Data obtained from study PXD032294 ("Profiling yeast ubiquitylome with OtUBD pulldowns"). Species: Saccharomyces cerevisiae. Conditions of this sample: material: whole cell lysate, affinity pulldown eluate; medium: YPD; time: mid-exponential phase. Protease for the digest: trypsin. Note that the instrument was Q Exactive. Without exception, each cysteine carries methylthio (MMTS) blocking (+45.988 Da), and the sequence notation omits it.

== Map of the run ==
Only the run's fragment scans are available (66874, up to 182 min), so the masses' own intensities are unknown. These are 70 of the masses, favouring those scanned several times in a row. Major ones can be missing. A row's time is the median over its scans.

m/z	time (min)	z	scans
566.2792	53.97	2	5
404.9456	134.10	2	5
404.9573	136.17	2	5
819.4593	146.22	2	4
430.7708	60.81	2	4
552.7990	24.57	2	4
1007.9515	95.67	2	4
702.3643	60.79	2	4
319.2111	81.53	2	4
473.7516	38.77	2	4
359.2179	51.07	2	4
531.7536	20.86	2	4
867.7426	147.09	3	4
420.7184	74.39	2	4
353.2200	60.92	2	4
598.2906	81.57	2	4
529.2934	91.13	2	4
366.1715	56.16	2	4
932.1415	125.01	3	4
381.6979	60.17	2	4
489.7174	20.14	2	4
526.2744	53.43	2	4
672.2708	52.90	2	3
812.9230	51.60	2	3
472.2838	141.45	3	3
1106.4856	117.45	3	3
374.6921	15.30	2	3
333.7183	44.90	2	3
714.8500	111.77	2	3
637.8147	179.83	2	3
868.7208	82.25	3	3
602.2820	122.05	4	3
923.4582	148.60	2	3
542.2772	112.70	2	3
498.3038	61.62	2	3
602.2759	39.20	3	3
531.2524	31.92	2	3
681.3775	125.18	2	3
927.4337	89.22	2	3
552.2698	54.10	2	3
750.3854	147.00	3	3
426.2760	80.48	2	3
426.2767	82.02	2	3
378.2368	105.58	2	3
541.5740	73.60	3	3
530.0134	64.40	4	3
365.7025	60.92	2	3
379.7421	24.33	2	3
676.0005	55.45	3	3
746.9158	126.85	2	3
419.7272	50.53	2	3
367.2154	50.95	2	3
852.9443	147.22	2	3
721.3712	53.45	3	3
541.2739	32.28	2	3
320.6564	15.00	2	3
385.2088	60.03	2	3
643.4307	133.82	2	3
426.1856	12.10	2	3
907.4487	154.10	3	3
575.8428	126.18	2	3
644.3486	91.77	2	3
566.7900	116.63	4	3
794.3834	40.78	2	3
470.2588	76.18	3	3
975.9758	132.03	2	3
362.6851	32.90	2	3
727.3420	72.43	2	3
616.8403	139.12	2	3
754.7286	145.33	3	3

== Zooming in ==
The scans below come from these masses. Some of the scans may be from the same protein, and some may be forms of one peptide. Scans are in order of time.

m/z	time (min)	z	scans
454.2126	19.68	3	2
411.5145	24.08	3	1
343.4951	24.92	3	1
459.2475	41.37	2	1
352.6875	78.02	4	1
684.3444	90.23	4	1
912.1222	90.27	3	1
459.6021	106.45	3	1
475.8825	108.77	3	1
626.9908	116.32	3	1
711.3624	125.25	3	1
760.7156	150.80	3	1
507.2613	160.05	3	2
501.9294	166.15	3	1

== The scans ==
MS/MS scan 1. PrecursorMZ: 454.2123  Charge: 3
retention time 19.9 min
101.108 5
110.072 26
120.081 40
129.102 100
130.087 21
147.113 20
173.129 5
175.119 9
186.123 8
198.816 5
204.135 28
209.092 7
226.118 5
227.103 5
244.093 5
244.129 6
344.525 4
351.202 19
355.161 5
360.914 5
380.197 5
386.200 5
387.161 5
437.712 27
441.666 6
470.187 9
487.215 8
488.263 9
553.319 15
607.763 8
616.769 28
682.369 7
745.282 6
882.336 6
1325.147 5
Assigned peaks:
129.102  y1-H2O
120.081  imm F
204.135  y2
616.769  y10++
437.712  y7++
110.072  imm H
130.087  y1-NH3
147.113  y1
351.202  y3
488.263  y4
470.187  b4-NH3
487.215  b4
607.763  b10++
186.123  y2-H2O
244.129  b2
227.103  b2-NH3
355.161  b3-NH3
101.108  a1
226.118  b2-H2O
380.197  y6++
244.093  int(DQ)
387.161  int(DDR)
Peptide matches: {"KDQDDRDHFGK": "very high, 99%"}

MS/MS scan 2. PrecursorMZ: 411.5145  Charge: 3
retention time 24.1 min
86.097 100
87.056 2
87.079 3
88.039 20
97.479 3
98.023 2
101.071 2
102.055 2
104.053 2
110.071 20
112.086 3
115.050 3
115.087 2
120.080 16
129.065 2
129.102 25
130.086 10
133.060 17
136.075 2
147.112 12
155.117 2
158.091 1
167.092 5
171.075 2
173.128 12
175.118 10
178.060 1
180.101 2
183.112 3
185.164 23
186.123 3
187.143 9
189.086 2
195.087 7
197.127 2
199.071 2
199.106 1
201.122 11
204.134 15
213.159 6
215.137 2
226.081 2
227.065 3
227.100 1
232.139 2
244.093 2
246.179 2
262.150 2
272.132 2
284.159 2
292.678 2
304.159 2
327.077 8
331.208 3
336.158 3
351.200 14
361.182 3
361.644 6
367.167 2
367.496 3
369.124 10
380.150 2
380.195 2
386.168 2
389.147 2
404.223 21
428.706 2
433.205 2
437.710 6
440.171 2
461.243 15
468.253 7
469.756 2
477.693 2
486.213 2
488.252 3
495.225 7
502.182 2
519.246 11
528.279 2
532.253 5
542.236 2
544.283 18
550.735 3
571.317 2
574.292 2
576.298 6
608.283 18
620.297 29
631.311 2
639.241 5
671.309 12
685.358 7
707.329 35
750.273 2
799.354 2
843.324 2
Relative to scan 1, the neutral mass is about 128.09 Da lighter. The peaks in common include that scan's y1, y2, y3, y4, y6++ and y7++.
Assigned peaks:
129.102  y1-H2O
110.071  imm H
88.039  a1
120.080  imm F
204.134  y2
351.200  y3
147.112  y1
130.086  y1-NH3
495.225  y8++
437.710  y7++
112.086  imm R-NH3
227.065  b2-NH3
550.735  y9-NH3++
186.123  y2-H2O
488.252  y4
101.071  imm Q
428.706  y7-H2O++
486.213  y8-H2O++
226.081  b2-H2O
380.195  y6++
244.093  b2
Peptide matches: {"DQDDRDHFGK": "very high, 99%"}

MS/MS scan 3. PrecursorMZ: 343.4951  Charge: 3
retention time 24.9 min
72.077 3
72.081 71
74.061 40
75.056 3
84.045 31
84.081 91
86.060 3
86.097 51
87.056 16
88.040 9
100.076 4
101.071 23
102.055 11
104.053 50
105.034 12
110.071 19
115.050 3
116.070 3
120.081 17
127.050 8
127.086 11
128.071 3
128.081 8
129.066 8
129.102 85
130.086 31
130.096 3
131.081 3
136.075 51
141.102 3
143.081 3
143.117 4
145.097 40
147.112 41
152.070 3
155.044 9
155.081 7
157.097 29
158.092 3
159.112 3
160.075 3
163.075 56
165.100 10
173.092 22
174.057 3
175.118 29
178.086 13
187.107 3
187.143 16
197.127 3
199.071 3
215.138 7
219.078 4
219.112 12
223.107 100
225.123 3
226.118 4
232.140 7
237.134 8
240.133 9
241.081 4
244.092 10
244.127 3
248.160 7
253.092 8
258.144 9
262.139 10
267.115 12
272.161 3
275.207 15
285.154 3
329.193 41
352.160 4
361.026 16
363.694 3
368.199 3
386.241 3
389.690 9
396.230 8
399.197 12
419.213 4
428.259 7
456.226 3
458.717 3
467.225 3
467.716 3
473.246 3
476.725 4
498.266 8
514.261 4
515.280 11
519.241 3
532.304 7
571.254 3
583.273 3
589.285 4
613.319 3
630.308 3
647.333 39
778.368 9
Assigned peaks:
223.107  a2
84.081  imm K-NH3
129.102  y1-H2O
136.075  imm Y
104.053  imm M
147.112  y1
74.061  y1++
647.333  y5
84.045  imm E-H2O
130.086  y1-NH3
101.071  imm Q
275.207  y2
515.280  y4-NH3
102.055  imm E
389.690  y6++
778.368  y6
88.040  imm D
258.144  y4-NH3++
532.304  y4
630.308  y5-NH3
386.241  y3-H2O
Peptide matches: {"SYMDQEKK": "very high, 99%"}

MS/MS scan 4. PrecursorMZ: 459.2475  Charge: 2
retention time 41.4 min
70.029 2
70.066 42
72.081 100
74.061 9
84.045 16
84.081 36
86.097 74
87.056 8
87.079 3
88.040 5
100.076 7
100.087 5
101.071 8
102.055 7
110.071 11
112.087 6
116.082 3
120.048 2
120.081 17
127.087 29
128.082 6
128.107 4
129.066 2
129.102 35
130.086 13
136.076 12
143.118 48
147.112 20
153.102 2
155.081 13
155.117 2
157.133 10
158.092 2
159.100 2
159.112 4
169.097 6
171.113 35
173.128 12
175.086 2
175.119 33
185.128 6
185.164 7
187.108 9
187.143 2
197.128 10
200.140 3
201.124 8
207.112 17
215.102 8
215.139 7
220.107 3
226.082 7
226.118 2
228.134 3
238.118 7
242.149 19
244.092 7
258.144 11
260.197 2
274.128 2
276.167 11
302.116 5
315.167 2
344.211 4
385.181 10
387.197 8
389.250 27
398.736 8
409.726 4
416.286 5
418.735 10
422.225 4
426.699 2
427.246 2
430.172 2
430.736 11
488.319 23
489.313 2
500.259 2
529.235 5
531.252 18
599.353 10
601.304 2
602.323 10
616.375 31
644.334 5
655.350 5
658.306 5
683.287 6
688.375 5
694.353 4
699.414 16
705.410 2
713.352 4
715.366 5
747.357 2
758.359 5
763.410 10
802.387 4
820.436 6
Assigned peaks:
72.081  imm V
86.097  imm L/I
70.066  imm P
175.119  y1
616.375  y5
127.087  a2
389.250  y3
488.319  y4
84.045  imm Q-NH3
699.414  y6-CH4SO
155.081  b2
430.736  y7++
276.167  y2
763.410  y6
599.353  y5-NH3
74.061  imm T
101.071  imm Q
398.736  y7-CH4SO++
238.118  b3-CH4SO
112.087  imm R-NH3
302.116  b3
422.225  y7-NH3++
427.246  p-CH4SO++
158.092  y1-NH3
430.172  b4
Peptide matches: {"GPM[+15.9949]QVLTR": "very high, 99%"}

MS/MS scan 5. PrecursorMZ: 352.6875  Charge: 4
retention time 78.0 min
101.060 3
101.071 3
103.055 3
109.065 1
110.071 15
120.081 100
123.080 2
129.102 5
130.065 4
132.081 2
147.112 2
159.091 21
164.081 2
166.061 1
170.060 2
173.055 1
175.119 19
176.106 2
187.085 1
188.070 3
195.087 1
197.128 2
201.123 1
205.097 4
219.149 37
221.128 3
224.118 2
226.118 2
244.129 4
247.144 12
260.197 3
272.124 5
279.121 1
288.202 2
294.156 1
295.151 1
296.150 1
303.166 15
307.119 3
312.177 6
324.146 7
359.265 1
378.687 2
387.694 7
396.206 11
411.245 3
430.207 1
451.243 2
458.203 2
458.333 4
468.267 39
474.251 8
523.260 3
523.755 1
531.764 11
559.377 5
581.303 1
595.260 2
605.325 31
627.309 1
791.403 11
Assigned peaks:
120.081  imm F
468.267  y4
219.149  a2
605.325  y5
159.091  imm W
175.119  y1
303.166  y5++
110.071  imm H
247.144  b2
791.403  y6
531.764  y9++
396.206  y6++
474.251  y8++
324.146  int(WH)
387.694  y6-NH3++
312.177  y2
272.124  int(VN[+0.9840]G)
411.245  y3
458.203  int(N[+0.9840]GVW)
451.243  y4-NH3
195.087  int(HG)
296.150  int(WH-CO)
295.151  y2-NH3
294.156  int(HGV)
173.055  int(N[+0.9840]G)
581.303  y10++
Peptide matches: {"VFVN[+0.9840]GVWHGVHR": "very high, 99%"}

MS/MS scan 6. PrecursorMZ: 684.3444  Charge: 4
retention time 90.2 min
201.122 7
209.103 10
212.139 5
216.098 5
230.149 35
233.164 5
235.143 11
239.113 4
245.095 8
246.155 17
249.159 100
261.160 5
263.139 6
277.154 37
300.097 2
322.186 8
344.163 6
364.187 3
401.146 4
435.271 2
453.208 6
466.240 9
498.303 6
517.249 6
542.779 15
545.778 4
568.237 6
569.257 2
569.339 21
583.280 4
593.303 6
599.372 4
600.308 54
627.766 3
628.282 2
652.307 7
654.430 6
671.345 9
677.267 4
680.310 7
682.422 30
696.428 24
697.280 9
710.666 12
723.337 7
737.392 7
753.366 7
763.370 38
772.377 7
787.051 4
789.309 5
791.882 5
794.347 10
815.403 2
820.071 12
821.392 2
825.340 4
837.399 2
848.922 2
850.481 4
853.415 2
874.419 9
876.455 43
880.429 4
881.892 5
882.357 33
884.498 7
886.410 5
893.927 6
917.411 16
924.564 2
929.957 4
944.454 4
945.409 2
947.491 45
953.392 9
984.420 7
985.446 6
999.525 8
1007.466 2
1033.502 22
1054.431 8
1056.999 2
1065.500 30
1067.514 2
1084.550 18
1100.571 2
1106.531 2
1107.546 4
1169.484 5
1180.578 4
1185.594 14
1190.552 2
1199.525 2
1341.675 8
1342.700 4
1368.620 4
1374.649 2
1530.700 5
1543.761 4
Assigned peaks:
249.159  a2
600.308  y5
947.491  y8
876.455  y7
763.370  y6
277.154  b2
230.149  int(TK)
1065.500  y19++
1033.502  y19-CH4SO++
1084.550  y9
246.155  y2
542.779  y9++
1185.594  y10
820.071  y22+++
710.666  y19+++
235.143  int(YV-CO)
209.103  int(HA)
874.419  y23+++
671.345  y12++
245.095  int(PM[+15.9949])
322.186  int(HAL)
1341.675  y12
772.377  y14++
201.122  int(VT)
753.366  y20+++
893.927  y16++
263.139  int(YV)
593.303  y10++
344.163  int(PM[+15.9949]V)
212.139  int(TK-H2O)
929.957  b17++
239.113  int(TH)
1107.546  b20-H2O++
583.280  y5-NH3
1180.578  b21++
787.051  y21+++
364.187  int(YVT)
1067.514  y9-NH3
Peptide matches: {"IYVTKPM[+15.9949]VNESDGVTHALYPQEAR": "very high, 99%"}

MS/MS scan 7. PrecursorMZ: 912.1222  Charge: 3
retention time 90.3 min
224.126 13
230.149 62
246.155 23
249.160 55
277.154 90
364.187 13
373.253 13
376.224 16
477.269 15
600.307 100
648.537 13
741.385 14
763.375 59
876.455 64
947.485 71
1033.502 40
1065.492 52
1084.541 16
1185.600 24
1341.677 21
The same neutral mass as scan 6, at another charge and at about the same time. Shared peaks include that scan's y5, y6, y7, y8, y9, y10, y12 and y19++.
Assigned peaks:
600.307  y5
277.154  b2
947.485  y8
876.455  y7
230.149  int(TK)
763.375  y6
249.160  a2
1065.492  y19++
1033.502  y19-CH4SO++
1185.600  y10
246.155  y2
1341.677  y12
1084.541  y9
376.224  b3
477.269  b4
364.187  int(YVT)
Peptide matches: {"IYVTKPM[+15.9949]VNESDGVTHALYPQEAR": "very high, 99%"}

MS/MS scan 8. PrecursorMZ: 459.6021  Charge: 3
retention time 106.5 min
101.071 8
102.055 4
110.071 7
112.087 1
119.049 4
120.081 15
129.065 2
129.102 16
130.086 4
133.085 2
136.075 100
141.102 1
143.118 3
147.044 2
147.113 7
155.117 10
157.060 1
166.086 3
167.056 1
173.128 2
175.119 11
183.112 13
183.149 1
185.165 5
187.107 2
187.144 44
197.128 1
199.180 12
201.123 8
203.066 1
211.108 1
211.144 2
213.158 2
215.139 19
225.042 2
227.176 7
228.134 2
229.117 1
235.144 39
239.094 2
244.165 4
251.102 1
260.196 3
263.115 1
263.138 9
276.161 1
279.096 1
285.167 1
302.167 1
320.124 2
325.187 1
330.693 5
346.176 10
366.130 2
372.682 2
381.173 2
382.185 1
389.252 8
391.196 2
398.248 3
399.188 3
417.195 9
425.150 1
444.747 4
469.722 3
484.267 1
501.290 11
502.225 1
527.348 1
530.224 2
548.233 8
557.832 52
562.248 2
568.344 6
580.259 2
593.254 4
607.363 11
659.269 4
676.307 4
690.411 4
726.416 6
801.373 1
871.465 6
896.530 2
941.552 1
Assigned peaks:
136.075  imm Y
557.832  y9++
187.144  int(IT-CO)
235.144  a2
215.139  int(IT)
199.180  int(LL-CO)
501.290  y8++
175.119  y1
607.363  y10++
263.138  b2
389.252  y3
201.123  int(LD-CO)
227.176  int(LL)
871.465  y7-NH3
330.693  y5++
185.165  int(VL-CO)
444.747  y7++
213.158  int(VL)
229.117  int(LD)
197.128  int(IT-H2O)
112.087  imm R-NH3
Peptide matches: {"YVLLLDRDITR": "very high, 99%"}

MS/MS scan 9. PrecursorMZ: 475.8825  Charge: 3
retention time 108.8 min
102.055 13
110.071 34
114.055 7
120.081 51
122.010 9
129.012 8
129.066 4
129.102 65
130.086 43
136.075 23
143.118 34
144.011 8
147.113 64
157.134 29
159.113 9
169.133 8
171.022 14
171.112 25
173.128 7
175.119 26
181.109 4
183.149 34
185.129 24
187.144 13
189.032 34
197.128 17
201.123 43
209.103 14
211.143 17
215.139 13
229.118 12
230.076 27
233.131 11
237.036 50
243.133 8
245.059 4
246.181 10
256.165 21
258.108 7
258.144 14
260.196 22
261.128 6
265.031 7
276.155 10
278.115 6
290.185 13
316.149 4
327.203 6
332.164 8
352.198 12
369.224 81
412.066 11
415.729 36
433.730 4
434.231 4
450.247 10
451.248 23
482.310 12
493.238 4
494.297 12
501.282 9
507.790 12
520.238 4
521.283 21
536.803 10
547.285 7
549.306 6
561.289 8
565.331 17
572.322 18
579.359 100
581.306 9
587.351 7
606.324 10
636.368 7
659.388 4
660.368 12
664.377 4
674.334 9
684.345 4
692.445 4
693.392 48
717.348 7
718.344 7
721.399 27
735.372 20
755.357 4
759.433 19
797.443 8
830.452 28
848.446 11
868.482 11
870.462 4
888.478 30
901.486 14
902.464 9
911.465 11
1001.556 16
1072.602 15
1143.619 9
Assigned peaks:
129.102  y1-H2O
147.113  y1
120.081  imm F
237.036  a2
693.392  y7
130.086  y1-NH3
415.729  y8++
110.071  imm H
830.452  y8
451.248  y9++
260.196  y2
565.331  y5
901.486  y9
507.790  y10++
494.297  y4
412.066  b3
581.306  y11++
332.164  int(M[+15.9949]IA)
636.368  y6
265.031  b2
549.306  y11-CH4SO++
Peptide matches: {"DCM[+15.9949]IAHGAASFLK": "very high, 99%"}
Looks chimeric with: SKYNIELPLPPR, charge 3, m/z 476.27; its peaks: y1 175.119, y3 369.224, y4 482.310, b4 493.238, y5 579.359, b5 606.324, y6 692.445, b7 848.446

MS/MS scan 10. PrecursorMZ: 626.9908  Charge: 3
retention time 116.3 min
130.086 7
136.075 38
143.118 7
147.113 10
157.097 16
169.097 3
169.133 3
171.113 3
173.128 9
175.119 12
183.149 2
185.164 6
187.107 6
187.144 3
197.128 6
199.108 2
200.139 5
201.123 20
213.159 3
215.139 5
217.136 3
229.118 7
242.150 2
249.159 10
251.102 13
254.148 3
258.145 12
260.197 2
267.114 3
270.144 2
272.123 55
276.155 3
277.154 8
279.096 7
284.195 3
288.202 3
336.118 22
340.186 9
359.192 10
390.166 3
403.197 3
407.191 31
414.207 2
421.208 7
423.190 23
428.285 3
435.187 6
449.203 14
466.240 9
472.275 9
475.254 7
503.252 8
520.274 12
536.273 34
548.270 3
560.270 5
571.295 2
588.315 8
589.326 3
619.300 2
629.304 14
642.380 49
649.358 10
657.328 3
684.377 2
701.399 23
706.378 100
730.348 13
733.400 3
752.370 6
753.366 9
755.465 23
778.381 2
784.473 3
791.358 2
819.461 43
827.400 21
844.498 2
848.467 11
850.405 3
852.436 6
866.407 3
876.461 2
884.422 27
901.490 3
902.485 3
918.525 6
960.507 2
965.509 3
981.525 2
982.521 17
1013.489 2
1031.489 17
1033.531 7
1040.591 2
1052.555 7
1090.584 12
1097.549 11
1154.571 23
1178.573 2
Assigned peaks:
136.075  imm Y
884.422  y7
701.399  b6
827.400  y6
1031.489  y8
629.304  y4
730.348  y5
175.119  y1
848.467  b7
466.240  y3
588.315  b5
1052.555  b9
403.197  int(FGPT)
866.407  y7-H2O
784.473  b7-CH4SO
571.295  b5-NH3
414.207  y6++
1013.489  y8-H2O
684.377  b6-NH3
1178.573  y9
Peptide matches: {"KLM[+15.9949]AQIFFGPTYYQR": "very high, 99%"}

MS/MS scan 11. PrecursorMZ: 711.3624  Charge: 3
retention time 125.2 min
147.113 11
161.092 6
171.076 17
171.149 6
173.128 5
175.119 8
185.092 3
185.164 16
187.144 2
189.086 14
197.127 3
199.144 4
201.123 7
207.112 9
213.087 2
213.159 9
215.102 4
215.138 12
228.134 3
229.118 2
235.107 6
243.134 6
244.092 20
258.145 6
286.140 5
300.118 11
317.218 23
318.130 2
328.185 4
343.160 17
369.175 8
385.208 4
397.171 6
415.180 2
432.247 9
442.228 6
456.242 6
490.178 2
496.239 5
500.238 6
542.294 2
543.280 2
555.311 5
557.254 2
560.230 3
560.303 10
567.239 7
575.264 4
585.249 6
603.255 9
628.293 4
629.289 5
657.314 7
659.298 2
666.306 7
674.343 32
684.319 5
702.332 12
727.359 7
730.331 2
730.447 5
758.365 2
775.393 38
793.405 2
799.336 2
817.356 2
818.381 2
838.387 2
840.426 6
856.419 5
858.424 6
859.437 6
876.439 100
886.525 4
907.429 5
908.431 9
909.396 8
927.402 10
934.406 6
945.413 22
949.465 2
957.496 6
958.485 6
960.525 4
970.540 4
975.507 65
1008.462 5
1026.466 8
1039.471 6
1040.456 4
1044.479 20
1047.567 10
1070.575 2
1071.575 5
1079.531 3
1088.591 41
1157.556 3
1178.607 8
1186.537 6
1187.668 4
Assigned peaks:
876.439  y8
975.507  y9
1088.591  y10
775.393  y7
674.343  y6
317.218  y3
945.413  b9
1044.479  b10
244.092  int(DQ)
171.076  b2-H2O
343.160  int(VDQ)
185.164  int(IV-CO)
189.086  b2
702.332  b7
147.113  y1
300.118  b3-H2O
927.402  b9-H2O
560.303  y5
432.247  y4
603.255  b6
213.159  int(IV)
1026.466  b10-H2O
201.123  int(VT)
657.314  y6-NH3
161.092  a2
957.496  y9-H2O
456.242  int(IVDQ)
585.249  b6-H2O
958.485  y9-NH3
858.424  y8-H2O
442.228  int(VDQV)
684.319  b7-H2O
286.140  int(N[+0.9840]GI)
1071.575  y10-NH3
173.128  int(VT-CO)
328.185  int(IVD)
215.102  int(VD)
575.264  a6
385.208  int(N[+0.9840]GIV)
1187.668  y11
228.134  int(QV)
1157.556  b11
490.178  b5
817.356  b8
1070.575  y10-H2O
799.336  b8-H2O
543.280  y5-NH3
415.180  int(EN[+0.9840]GI)
758.365  y7-NH3
318.130  b3
542.294  y5-H2O
Peptide matches: {"STEN[+0.9840]GIVDQVLVTTNQDGLK": "very high, 98%"}

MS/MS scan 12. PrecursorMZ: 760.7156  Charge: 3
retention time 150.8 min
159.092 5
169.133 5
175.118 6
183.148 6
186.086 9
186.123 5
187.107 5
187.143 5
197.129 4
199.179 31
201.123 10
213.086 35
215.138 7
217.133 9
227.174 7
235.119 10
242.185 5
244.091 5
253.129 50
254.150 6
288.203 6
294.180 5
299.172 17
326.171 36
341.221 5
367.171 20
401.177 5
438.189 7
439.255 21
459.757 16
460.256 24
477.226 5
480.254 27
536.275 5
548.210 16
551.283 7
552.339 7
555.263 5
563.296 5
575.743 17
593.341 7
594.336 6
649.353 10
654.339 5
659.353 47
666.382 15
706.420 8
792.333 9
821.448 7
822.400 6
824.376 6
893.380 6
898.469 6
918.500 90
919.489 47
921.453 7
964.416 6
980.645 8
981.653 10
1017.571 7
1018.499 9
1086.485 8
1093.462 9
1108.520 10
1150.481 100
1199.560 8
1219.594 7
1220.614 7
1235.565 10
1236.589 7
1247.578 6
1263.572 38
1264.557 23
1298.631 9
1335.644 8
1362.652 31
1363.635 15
Assigned peaks:
1150.481  b10
918.500  y8
253.129  y2
1263.572  b11
326.171  int(PDL)
213.086  int(PD)
199.179  int(LI-CO)
480.254  y4
439.255  int(PDLI)
367.171  y3
575.743  b10++
548.210  b4
459.757  y8++
666.382  int(PDLIIN)
1235.565  a11
235.119  y2-H2O
792.333  b6
1093.462  b9
1298.631  b12-CH4SO
1086.485  b10-CH4SO
706.420  y6
1199.560  b11-CH4SO
821.448  y7
593.341  y5
1017.571  y9
227.174  int(LI)
552.339  int(PDLII)
438.189  b7-H2O++
964.416  b8
594.336  y11++
893.380  b7
401.177  b3
169.133  int(VP-CO)
197.129  int(VP)
Peptide matches: {"REDM[+15.9949]PFTAEGIVPDLIINPH": "very high, 99%"}

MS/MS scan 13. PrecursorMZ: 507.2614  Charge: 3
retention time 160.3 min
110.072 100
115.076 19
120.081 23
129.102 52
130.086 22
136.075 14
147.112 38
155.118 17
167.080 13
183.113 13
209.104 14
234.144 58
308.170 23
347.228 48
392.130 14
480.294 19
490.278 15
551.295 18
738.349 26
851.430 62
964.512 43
Assigned peaks:
110.072  imm H
851.430  y7
234.144  y2
129.102  y1-H2O
347.228  y3
964.512  y8
147.112  y1
738.349  y6
308.170  int(VAH)
130.086  y1-NH3
551.295  y9++
209.104  int(AH)
392.130  int(IEC)
Peptide matches: {"M[+15.9949]TVAHLIECLLSK": "very high, 99%"}

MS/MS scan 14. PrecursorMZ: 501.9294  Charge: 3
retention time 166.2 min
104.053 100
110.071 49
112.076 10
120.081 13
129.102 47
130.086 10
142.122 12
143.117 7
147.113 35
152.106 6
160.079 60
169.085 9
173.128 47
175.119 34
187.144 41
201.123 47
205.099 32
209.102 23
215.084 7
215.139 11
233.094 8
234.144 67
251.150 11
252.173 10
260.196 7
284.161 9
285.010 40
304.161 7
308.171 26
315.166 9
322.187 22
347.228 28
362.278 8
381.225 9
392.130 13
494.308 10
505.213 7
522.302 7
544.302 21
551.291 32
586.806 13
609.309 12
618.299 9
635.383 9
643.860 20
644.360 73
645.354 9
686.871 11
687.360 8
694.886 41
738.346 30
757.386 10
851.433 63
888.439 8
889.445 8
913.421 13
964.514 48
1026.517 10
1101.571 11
Relative to scan 13, this peptide measures about 16.00 Da lighter. Shared peaks include that scan's y1, y2, y3, y6, y7, y8 and y9++.
Assigned peaks:
104.053  imm M
234.144  y2
851.433  y7
110.071  imm H
964.514  y8
173.128  int(TV-CO)
129.102  y1-H2O
201.123  int(TV)
147.113  y1
551.291  y9++
205.099  a2
738.346  y6
347.228  y3
308.171  int(VAH)
209.102  int(AH)
322.187  int(AHL)
586.806  y10++
392.130  int(IEC)
609.309  y5
686.871  y12++
251.150  int(HL)
1101.571  y9
130.086  y1-NH3
233.094  b2
215.084  b2-H2O
505.213  int(LIEC)
Peptide matches: {"MTVAHLIECLLSK": "very high, 99%"}

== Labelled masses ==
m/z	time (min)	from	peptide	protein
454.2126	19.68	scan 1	KDQDDRDHFGK	RPB2
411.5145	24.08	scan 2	DQDDRDHFGK	RPB2
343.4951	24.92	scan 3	SYMDQEKK	RPB2
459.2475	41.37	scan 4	GPM[+15.9949]QVLTR	RPB2
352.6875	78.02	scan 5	VFVN[+0.9840]GVWHGVHR	RPB2
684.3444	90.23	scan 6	IYVTKPM[+15.9949]VNESDGVTHALYPQEAR	RPB2
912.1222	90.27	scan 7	IYVTKPM[+15.9949]VNESDGVTHALYPQEAR	RPB2
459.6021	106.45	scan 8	YVLLLDRDITR	SBE22
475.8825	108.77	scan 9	DCM[+15.9949]IAHGAASFLK	RPB2
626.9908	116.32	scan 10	KLM[+15.9949]AQIFFGPTYYQR	RPB2
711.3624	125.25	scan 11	STEN[+0.9840]GIVDQVLVTTNQDGLK	RPB2
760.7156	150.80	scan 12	REDM[+15.9949]PFTAEGIVPDLIINPH	RPB2
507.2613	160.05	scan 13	M[+15.9949]TVAHLIECLLSK	RPB2
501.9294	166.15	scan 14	MTVAHLIECLLSK	RPB2

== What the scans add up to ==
- Scans 1, 2, 3, 4, 5, 6, 7, 9, 10, 11, 12, 13 and 14: 11 peptides of DNA-directed RNA polymerase II subunit RPB2 (RPB2, P08518). These scans cover residues 95-118, 393-403, 580-591, 858-865, 943-962, 996-1015, 1021-1033, 1080-1094, 1109-1116 and 1136-1148 of its 1224 residues.